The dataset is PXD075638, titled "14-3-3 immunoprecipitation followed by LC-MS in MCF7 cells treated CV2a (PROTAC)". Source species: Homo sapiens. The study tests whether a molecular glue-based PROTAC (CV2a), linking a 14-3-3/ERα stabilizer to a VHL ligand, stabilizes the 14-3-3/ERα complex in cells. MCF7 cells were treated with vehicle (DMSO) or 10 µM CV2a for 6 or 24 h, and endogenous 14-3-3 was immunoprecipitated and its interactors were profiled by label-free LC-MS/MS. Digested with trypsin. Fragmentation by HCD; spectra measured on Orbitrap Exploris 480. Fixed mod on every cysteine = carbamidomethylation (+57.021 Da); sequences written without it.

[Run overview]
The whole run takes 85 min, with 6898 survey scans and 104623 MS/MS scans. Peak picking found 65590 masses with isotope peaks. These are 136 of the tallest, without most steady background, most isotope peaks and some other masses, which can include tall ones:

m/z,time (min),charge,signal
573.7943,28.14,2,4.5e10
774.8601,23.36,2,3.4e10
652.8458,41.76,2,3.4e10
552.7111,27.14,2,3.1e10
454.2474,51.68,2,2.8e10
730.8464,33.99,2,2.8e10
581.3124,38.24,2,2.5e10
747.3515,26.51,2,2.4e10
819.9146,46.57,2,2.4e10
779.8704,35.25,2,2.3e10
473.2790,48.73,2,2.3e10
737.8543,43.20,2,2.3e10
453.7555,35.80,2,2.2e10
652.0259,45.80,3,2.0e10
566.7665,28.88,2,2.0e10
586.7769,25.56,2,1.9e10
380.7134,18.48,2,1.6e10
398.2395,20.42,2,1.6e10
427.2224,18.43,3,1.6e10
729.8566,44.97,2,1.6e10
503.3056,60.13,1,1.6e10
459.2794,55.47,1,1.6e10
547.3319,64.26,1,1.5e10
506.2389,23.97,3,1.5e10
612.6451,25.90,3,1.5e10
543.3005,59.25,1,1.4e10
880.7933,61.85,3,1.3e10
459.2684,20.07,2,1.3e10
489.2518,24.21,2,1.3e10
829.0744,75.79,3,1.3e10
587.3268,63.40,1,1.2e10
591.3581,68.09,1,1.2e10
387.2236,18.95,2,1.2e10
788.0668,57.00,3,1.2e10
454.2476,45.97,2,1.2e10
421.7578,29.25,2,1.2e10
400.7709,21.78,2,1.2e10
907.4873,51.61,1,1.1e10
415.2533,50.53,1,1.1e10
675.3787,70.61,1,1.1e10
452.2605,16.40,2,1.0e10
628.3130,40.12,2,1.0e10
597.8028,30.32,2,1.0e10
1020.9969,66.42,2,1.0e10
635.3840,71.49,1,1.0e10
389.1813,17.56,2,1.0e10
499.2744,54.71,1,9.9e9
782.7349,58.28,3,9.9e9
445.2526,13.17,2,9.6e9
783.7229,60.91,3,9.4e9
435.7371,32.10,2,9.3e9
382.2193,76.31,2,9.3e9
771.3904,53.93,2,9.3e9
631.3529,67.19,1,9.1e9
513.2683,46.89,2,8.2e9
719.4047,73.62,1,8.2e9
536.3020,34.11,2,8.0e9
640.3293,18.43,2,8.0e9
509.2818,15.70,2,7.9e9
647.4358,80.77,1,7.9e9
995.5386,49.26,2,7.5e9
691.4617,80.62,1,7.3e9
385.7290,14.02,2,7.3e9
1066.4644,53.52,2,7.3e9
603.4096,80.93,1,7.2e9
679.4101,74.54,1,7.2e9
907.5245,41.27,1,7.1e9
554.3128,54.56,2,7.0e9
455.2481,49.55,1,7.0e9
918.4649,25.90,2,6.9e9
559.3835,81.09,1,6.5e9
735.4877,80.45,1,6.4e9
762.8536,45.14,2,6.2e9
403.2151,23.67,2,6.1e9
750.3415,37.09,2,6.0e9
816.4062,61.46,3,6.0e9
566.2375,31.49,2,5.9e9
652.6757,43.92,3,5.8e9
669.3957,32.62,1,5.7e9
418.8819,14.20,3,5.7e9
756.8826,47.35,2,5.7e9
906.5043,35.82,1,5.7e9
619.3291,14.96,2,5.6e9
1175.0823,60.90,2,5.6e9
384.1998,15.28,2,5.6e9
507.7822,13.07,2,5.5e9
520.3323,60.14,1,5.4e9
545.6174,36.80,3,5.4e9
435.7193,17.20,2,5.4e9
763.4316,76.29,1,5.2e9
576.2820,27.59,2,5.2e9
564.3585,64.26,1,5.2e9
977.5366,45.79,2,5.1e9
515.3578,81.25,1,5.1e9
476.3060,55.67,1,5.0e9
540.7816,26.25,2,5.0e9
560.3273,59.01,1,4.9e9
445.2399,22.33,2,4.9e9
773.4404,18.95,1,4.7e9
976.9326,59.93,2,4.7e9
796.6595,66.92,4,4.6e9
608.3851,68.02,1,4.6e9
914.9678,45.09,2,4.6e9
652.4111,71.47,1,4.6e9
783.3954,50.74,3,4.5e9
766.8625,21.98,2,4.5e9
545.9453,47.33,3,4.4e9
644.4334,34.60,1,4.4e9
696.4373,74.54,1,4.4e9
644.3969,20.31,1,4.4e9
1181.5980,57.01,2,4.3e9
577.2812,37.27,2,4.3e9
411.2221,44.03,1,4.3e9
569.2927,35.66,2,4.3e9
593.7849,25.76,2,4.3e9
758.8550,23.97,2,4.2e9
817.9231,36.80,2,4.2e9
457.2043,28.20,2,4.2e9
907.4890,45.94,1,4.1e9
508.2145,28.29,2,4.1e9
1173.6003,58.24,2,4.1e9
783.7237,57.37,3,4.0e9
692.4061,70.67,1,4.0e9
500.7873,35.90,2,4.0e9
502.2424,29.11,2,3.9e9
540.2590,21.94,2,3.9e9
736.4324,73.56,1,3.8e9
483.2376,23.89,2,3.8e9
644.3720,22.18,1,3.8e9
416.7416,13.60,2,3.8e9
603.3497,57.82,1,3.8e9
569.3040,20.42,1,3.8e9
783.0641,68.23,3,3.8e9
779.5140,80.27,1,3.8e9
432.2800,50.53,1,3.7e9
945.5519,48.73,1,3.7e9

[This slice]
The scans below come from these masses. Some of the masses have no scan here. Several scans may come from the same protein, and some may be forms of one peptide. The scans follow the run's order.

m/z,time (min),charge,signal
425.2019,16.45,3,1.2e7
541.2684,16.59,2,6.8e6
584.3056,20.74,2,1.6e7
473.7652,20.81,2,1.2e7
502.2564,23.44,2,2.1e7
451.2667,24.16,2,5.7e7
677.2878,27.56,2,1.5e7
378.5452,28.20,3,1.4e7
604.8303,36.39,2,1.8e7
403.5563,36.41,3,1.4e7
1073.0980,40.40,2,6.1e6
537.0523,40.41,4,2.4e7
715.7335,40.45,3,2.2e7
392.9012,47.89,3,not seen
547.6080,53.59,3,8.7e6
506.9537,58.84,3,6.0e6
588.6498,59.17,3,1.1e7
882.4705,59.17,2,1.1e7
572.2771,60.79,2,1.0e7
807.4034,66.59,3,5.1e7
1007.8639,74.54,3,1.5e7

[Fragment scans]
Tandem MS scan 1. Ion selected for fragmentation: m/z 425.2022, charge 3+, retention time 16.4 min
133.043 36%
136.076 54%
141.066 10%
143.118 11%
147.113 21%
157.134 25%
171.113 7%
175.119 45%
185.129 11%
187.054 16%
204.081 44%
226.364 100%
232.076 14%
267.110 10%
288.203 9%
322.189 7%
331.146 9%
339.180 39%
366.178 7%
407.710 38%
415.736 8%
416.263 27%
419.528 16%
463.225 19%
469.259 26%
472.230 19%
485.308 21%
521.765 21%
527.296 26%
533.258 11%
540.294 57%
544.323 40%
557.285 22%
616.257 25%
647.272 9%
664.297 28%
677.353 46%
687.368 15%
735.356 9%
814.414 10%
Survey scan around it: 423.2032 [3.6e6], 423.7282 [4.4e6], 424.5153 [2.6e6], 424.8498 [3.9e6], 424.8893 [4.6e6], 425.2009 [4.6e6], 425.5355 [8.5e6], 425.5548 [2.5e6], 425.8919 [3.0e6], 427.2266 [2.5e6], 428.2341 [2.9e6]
Top candidate: CAVEHHAFFR
Estimated confidence: 0.99
Fragment ions: 133.04 [a1] | 143.12 [AV-CO internal] | 171.11 [AV internal] | 175.12 [y1] | 204.08 [a2] | 232.08 [b2] | 267.11 [EH internal] | 322.19 [y2] | 331.15 [b3] | 339.18 [y5^2] | 366.18 [VEH internal] | 407.71 [y6^2] | 419.53 [parent-NH3^3] | 463.23 [y7-H2O^2] | 469.26 [y3] | 472.23 [y7^2] | 521.77 [y8^2] | 540.29 [y4] | 557.29 [y9^2] | 677.35 [y5] | 814.41 [y6]

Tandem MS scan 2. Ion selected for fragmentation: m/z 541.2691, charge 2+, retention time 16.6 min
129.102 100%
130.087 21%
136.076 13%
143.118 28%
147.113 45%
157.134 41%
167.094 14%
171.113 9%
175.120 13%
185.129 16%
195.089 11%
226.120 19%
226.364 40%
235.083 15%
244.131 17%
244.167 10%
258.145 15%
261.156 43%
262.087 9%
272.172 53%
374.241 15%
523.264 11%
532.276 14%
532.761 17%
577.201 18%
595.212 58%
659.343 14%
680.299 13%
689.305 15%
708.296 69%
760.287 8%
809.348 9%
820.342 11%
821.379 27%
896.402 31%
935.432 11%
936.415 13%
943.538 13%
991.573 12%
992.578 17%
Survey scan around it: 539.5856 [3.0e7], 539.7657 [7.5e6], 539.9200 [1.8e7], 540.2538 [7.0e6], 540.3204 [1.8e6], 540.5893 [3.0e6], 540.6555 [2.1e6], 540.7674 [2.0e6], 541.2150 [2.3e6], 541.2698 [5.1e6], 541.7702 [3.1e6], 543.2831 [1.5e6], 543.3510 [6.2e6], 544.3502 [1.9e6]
Top candidate: none found

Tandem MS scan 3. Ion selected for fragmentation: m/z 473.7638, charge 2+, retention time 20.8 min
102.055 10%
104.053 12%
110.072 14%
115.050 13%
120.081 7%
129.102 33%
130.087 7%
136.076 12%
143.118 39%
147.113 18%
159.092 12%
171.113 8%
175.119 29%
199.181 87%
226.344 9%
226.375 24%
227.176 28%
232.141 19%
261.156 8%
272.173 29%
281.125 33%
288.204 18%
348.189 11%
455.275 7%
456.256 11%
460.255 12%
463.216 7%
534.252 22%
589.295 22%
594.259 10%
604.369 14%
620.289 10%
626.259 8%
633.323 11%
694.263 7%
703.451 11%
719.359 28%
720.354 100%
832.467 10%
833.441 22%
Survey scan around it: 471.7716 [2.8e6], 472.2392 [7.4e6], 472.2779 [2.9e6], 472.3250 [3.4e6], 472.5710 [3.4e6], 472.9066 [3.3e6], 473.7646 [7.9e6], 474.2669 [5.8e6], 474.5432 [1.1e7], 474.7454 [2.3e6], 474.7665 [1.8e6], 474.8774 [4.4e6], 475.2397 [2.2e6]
Top candidate: ILSVADSNK
Estimated confidence: 0.99
Fragment ions: 129.10 [y1-H2O] | 130.09 [y1-NH3] | 143.12 [VA-CO internal] | 147.11 [y1] | 171.11 [VA internal] | 199.18 [a2] | 227.18 [b2] | 261.16 [y2] | 348.19 [y3] | 463.22 [y4] | 534.25 [y5] | 633.32 [y6] | 720.35 [y7] | 833.44 [y8]

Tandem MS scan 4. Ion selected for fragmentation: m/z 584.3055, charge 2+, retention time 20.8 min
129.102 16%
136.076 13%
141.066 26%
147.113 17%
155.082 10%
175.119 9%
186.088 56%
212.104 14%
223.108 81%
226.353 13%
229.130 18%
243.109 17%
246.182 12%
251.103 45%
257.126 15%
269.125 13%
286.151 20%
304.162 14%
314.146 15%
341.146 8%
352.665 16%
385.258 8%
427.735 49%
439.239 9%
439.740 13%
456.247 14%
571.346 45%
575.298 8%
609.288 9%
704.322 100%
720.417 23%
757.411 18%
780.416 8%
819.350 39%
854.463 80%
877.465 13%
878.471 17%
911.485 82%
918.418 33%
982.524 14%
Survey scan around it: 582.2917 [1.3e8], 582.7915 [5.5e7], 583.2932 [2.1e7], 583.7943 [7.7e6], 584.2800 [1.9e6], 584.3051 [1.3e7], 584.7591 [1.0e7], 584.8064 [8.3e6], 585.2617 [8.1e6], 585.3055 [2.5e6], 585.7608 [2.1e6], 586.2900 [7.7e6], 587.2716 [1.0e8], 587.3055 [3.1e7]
Top candidate: GGAAGPGEPVEVK
Estimated confidence: 0.99
Fragment ions: 129.10 [y1-H2O] | 147.11 [y1] | 155.08 [GP internal] | 186.09 [b3] | 212.10 [GPG internal] | 229.13 [a4] | 246.18 [y2] | 257.13 [b4] | 286.15 [a5] | 314.15 [b5] | 341.15 [GPGE internal] | 427.74 [y8^2] | 456.25 [y9^2] | 571.35 [y5] | 575.30 [parent-H2O^2] | 609.29 [PGEPVE internal] | 757.41 [y7] | 854.46 [y8] | 911.49 [y9] | 982.52 [y10]

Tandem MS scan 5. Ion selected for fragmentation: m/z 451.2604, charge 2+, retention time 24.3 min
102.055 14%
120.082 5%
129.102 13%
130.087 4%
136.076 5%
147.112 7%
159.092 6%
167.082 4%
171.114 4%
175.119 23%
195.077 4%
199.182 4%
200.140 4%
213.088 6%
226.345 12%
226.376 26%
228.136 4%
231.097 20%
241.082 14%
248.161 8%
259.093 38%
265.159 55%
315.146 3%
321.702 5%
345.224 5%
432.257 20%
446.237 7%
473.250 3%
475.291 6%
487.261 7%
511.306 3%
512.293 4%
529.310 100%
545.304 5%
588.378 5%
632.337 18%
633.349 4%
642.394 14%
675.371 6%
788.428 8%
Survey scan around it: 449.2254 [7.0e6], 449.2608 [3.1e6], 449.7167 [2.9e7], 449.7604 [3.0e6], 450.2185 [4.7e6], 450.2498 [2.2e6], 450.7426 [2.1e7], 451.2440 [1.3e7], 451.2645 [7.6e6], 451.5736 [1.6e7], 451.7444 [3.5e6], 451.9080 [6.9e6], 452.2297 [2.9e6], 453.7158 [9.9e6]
Top candidate: LGVSVSPSR
Estimated confidence: 0.90
Fragment ions: 171.11 [b2] | 175.12 [y1] | 446.24 [y4] | 545.30 [y5] | 632.34 [y6] | 788.43 [y8]

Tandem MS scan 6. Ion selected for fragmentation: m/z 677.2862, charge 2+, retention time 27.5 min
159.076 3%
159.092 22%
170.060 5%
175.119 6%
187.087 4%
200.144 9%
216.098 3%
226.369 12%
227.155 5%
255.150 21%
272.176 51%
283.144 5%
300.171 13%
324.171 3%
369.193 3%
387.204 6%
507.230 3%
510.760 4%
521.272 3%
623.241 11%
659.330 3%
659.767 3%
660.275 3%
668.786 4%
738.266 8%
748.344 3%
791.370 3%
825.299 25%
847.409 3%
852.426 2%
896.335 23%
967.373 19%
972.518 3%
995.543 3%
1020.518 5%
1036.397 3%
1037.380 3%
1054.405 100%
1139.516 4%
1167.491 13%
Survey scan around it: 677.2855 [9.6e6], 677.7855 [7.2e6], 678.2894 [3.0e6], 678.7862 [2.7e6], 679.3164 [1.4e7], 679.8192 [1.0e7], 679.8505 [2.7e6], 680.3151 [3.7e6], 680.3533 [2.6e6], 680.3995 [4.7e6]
Top candidate: WLSAASDCCQR
Estimated confidence: 0.99
Fragment ions: 159.08 [SA internal] | 159.09 [W immonium] | 175.12 [y1] | 272.18 [a2] | 300.17 [b2] | 369.19 [b3-H2O] | 387.20 [b3] | 623.24 [y4] | 738.27 [y5] | 825.30 [y6] | 896.34 [y7] | 967.37 [y8] | 1036.40 [y9-H2O] | 1037.38 [y9-NH3] | 1054.41 [y9] | 1167.49 [y10]

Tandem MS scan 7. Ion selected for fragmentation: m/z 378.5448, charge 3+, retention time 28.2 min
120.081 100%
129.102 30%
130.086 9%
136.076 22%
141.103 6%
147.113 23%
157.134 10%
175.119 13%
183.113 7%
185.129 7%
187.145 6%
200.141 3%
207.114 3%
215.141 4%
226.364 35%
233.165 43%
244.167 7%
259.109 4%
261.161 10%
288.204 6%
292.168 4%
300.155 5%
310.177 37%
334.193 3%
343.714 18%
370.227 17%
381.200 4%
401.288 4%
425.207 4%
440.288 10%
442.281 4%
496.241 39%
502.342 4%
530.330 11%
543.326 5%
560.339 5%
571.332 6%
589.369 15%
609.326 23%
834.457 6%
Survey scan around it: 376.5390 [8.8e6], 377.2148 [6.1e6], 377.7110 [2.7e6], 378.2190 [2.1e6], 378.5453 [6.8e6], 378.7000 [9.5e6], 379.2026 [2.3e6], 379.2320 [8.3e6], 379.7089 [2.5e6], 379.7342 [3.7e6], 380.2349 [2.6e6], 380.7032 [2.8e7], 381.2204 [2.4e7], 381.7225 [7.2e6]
Top candidate: VAEPKESFVK
Estimated confidence: 0.25
Competing matches: other (0.75)
Fragment ions: 120.08 [F immonium] | 129.10 [y1-H2O] | 130.09 [y1-NH3] | 147.11 [y1] | 300.16 [b3] | 609.33 [y5] | 834.46 [y7]

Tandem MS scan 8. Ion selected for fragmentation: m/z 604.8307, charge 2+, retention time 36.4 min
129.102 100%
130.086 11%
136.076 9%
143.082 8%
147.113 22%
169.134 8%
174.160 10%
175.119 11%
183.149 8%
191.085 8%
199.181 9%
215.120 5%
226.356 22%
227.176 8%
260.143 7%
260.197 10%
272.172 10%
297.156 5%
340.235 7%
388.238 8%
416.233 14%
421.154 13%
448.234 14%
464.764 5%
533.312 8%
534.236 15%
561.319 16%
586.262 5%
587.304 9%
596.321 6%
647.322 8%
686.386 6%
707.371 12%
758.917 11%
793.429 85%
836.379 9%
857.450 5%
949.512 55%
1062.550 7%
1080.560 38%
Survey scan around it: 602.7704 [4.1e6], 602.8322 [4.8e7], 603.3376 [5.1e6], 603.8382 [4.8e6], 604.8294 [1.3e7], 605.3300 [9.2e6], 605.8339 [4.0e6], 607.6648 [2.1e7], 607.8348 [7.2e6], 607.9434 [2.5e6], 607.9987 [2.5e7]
Top candidate: KMGVPYCIIK
Estimated confidence: 0.99
Fragment ions: 129.10 [y1-H2O] | 130.09 [y1-NH3] | 136.08 [Y immonium] | 147.11 [y1] | 199.18 [II-CO internal] | 227.18 [II internal] | 260.14 [b2] | 260.20 [y2] | 388.24 [a4] | 416.23 [b4] | 421.15 [PYC internal] | 533.31 [y4] | 534.24 [PYCI internal] | 596.32 [parent-NH3^2] | 647.32 [PYCII internal] | 793.43 [y6] | 836.38 [b7] | 949.51 [y8] | 1062.55 [b9] | 1080.56 [y9]

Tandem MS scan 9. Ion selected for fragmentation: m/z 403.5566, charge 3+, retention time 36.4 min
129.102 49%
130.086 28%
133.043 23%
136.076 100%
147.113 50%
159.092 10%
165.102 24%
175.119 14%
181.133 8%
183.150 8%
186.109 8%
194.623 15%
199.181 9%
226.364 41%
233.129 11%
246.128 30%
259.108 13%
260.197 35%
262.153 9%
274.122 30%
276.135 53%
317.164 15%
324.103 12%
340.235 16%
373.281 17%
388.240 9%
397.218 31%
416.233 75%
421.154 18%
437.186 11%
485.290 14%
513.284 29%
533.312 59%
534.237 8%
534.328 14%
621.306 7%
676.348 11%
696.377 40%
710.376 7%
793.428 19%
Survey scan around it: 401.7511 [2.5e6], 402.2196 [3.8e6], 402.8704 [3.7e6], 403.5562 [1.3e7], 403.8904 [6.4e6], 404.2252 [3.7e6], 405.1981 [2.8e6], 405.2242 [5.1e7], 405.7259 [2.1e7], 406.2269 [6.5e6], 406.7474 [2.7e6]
The same neutral mass as scan 8, at another charge and at about the same time. Recurring here: scan 8's b4, y1, y2, y4 and y6.
Top candidate: KMGVPYCIIK
Estimated confidence: 0.99
Fragment ions: 129.10 [y1-H2O] | 130.09 [y1-NH3] | 133.04 [C(cam) immonium] | 136.08 [Y immonium] | 147.11 [y1] | 246.13 [CI-CO internal] | 260.20 [y2] | 274.12 [CI internal] | 317.16 [b3] | 324.10 [YC internal] | 373.28 [y3] | 388.24 [a4] | 397.22 [y6^2] | 416.23 [b4] | 421.15 [PYC internal] | 437.19 [YCI internal] | 485.29 [a5] | 513.28 [b5] | 533.31 [y4] | 534.24 [PYCI internal] | 676.35 [b6] | 696.38 [y5] | 793.43 [y6]

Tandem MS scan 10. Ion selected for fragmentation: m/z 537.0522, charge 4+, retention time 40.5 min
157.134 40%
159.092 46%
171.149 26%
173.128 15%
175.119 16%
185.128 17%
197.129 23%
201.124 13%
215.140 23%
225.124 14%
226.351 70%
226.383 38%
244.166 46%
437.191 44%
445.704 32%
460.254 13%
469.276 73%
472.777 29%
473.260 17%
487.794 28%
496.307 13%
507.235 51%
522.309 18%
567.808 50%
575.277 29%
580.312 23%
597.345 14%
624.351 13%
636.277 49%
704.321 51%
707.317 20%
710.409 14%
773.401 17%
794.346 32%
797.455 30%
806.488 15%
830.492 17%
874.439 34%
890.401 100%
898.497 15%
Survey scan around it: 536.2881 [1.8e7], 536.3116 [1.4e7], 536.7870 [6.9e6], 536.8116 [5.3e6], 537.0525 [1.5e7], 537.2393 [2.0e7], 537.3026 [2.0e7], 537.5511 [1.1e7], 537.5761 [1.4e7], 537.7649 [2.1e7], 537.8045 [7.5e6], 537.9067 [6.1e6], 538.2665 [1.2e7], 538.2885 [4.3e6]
Top candidate: RPKPLVDPACITSIQPGAPK
Estimated confidence: 0.90
Fragment ions: 244.17 [y2] | 469.28 [y5] | 487.79 [b9^2] | 567.81 [b10^2] | 580.31 [y6-NH3] | 624.35 [b11^2] | 797.46 [y8] | 806.49 [b7] | 898.50 [y9]
Further peaks fit a co-eluting peptide: ALWEDEGVR/2 at m/z 537.76, with 175.12 [y1] | 185.13 [b2] | 460.25 [y4] | 575.28 [y5] | 704.32 [y6] | 890.40 [y7]

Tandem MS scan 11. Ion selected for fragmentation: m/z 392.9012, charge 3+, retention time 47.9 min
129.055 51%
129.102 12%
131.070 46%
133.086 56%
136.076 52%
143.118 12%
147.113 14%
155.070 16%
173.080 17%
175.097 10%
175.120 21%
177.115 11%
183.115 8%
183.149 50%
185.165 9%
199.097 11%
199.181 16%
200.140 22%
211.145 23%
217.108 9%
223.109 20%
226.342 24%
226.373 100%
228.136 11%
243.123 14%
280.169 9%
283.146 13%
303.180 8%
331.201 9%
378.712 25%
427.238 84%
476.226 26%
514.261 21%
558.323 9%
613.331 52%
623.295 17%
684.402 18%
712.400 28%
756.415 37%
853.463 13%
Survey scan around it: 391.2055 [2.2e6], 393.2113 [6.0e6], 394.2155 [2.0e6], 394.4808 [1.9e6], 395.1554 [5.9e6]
Top candidate: LPLPPSFHIR
Estimated confidence: 0.70
Competing matches: other (0.30)
Fragment ions: 175.12 [y1] | 183.15 [a2] | 211.15 [b2] | 378.71 [y6^2] | 427.24 [y7^2] | 756.42 [y6] | 853.46 [y7]

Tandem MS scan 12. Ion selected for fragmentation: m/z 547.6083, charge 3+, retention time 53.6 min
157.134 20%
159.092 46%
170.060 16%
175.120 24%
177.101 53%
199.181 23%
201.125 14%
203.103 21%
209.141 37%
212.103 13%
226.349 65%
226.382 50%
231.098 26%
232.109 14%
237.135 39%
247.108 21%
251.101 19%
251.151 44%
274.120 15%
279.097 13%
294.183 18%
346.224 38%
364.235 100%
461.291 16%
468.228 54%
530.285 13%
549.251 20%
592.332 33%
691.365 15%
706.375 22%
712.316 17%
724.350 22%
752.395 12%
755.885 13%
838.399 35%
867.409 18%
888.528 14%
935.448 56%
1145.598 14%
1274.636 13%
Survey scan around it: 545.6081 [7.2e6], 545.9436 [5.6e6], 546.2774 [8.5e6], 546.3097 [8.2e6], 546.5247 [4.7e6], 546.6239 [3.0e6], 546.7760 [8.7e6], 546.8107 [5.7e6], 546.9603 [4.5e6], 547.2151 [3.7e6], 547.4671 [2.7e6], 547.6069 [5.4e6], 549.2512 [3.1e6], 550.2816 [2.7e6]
Top candidate: HLIPMNPNDDSLFK
Estimated confidence: 0.99
Fragment ions: 251.15 [b2] | 294.18 [y2] | 346.22 [b3-H2O] | 364.24 [b3] | 461.29 [b4] | 468.23 [y8^2] | 592.33 [b5] | 706.38 [b6] | 724.35 [y6] | 838.40 [y7] | 935.45 [y8]

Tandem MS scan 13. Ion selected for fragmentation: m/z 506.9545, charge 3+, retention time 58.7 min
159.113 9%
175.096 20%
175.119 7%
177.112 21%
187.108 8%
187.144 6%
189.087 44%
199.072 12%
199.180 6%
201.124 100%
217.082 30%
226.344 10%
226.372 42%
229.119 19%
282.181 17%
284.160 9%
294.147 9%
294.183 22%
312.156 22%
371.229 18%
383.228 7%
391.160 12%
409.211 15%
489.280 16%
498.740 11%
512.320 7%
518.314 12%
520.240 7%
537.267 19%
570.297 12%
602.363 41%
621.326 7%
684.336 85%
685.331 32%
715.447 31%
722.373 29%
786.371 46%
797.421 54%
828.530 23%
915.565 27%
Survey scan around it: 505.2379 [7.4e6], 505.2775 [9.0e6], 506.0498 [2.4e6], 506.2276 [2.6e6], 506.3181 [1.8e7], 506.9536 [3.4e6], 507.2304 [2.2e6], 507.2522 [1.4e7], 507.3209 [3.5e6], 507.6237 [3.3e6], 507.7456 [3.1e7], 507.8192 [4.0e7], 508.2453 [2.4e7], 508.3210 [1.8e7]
Top candidate: RELLFNEVVIMR
Estimated confidence: 0.40
Competing matches: other (0.60)
Fragment ions: 175.12 [y1] | 512.32 [b4] | 518.31 [y4]
Further peaks fit a co-eluting peptide: VSLLLNLSR/2 at m/z 507.82, with 187.11 [b2] | 489.28 [y4] | 602.36 [y5] | 715.45 [y6] | 828.53 [y7] | 915.57 [y8]

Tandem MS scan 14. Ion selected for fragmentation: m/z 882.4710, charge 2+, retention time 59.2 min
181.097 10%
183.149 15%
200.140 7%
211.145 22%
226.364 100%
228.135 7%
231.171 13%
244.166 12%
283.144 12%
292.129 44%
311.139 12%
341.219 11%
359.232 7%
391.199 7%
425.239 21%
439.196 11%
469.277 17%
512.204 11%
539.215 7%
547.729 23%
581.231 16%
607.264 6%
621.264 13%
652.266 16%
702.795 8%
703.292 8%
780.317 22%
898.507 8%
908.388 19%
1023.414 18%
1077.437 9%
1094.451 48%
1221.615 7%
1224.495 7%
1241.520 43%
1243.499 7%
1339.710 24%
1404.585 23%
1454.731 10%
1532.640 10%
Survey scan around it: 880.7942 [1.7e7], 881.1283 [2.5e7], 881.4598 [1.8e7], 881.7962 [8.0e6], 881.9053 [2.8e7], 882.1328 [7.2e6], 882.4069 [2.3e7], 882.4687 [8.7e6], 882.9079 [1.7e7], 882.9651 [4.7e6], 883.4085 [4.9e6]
Relative to scan 10, the neutral mass is about 381.25 Da lighter. Shared peaks include scan 10's y2, y5 and y9. Shifted by that mass: that scan's b7 to 425.24 (b4 here).
Top candidate: PLVDPACITSIQPGAPK
Estimated confidence: 0.90
Fragment ions: 183.15 [a2] | 211.15 [b2] | 244.17 [y2] | 425.24 [b4] | 469.28 [y5] | 898.51 [y9] | 1339.71 [y13] | 1454.73 [y14]

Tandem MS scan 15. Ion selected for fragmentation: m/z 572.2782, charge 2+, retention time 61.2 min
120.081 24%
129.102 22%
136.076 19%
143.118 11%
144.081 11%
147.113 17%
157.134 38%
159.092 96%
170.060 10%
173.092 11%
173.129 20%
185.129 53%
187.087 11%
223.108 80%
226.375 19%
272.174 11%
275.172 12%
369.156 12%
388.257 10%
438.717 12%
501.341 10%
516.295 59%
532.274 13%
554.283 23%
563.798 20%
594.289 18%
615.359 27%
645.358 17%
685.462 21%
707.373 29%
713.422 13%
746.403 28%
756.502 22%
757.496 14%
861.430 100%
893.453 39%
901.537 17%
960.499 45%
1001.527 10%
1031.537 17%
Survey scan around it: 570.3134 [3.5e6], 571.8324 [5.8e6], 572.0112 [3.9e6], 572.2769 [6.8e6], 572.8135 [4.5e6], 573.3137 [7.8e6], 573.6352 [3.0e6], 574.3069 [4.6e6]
Top candidate: SYWLDNFAK
Estimated confidence: 0.99
Fragment ions: 120.08 [F immonium] | 129.10 [y1-H2O] | 136.08 [Y immonium] | 147.11 [y1] | 159.09 [W immonium] | 223.11 [a2] | 438.72 [y7-NH3^2] | 594.29 [y5] | 707.37 [y6] | 893.45 [y7]
Further peaks fit a co-eluting peptide: EAWAAIIIQK/2 at m/z 571.83, with 275.17 [y2] | 388.26 [y3] | 501.34 [y4] | 685.46 [y6] | 756.50 [y7]

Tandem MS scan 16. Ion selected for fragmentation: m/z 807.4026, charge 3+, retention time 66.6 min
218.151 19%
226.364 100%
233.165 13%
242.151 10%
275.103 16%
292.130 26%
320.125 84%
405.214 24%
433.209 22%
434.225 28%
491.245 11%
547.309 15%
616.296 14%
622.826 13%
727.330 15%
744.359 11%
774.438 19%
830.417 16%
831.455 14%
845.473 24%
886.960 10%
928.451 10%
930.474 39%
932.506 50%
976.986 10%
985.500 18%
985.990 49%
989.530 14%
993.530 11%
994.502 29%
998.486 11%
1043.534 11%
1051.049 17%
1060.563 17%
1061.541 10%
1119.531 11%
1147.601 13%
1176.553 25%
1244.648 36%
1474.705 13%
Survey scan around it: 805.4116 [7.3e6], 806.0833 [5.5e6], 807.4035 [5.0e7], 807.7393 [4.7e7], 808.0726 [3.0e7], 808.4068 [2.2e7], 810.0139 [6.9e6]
Top candidate: unknown

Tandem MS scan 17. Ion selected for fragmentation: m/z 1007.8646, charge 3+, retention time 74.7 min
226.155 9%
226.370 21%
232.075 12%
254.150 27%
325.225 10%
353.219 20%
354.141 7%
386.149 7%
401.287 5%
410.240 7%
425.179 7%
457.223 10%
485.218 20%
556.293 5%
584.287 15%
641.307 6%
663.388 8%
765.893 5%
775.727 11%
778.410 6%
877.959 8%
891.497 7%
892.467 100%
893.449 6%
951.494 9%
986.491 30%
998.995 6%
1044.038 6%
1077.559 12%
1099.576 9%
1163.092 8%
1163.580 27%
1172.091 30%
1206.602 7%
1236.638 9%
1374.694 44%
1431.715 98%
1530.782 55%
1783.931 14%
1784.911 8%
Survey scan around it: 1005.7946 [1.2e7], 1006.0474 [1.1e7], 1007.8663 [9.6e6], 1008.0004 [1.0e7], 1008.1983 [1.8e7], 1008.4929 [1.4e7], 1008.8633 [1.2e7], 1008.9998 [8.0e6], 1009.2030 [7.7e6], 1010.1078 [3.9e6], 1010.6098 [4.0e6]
Top candidate: unknown
Part of the spectrum fits: CAPGVVGPAEADIDFDIIR/2 at m/z 1008.00, with 232.08 [b2] | 386.15 [b4] | 401.29 [y3] | 485.22 [b5] | 584.29 [b6] | 641.31 [b7] | 778.41 [y6] | 891.50 [y7] | 1077.56 [y9] | 1206.60 [y10] | 1374.69 [y12] | 1431.72 [y13] | 1530.78 [y14] | 1783.93 [y17]

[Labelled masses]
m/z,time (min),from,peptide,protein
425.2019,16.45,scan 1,CAVEHHAFFR,EPB41L5 (or a close relative)
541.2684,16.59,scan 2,no label,-
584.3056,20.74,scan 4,GGAAGPGEPVEVK,C6orf132
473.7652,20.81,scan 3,ILSVADSNK,PLS1
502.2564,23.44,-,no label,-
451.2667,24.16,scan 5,LGVSVSPSR,ZC3H18
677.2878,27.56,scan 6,WLSAASDCCQR,EPB41L5
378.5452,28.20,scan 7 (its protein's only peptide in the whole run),VAEPKESFVK (only a guess),"MYH2, if the peptide is right (rests on one peptide)"
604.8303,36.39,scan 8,KMGVPYCIIK,RPL7A
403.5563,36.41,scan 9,KMGVPYCIIK,RPL7A
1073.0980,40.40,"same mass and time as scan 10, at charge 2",RPKPLVDPACITSIQPGAPK,PAK4
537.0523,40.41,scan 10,RPKPLVDPACITSIQPGAPK,PAK4
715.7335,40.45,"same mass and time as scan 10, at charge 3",RPKPLVDPACITSIQPGAPK,PAK4
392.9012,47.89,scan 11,LPLPPSFHIR (uncertain),"C6orf132, if the peptide is right"
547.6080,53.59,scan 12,HLIPMNPNDDSLFK,PLS1
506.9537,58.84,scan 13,RELLFNEVVIMR (only a guess),"PAK4 (or a close relative), if the peptide is right"
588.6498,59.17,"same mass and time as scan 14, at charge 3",PLVDPACITSIQPGAPK,PAK4
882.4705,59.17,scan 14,PLVDPACITSIQPGAPK,PAK4
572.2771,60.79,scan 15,SYWLDNFAK,SLC25A24
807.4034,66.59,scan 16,no label,-
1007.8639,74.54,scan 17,no label,-

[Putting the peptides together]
- Scans 1 and 6: 2 peptides of Isoform 2 of Band 4.1-like protein 5 (EPB41L5, Q9HCM4-2). These scans cover residues 315-324 and 446-456 of its 505 residues. 1 of the peptides could also come from a close relative.
- Scans 3 and 12: 2 peptides of Plastin-1 (PLS1, Q14651). These scans cover residues 59-67 and 144-157 of its 629 residues.
- Scans 10 and 14: 2 peptides of Serine/threonine-protein kinase PAK 4 (PAK4, O96013). These scans cover residues 49-68 of its 591 residues. Scan 13 may belong here too.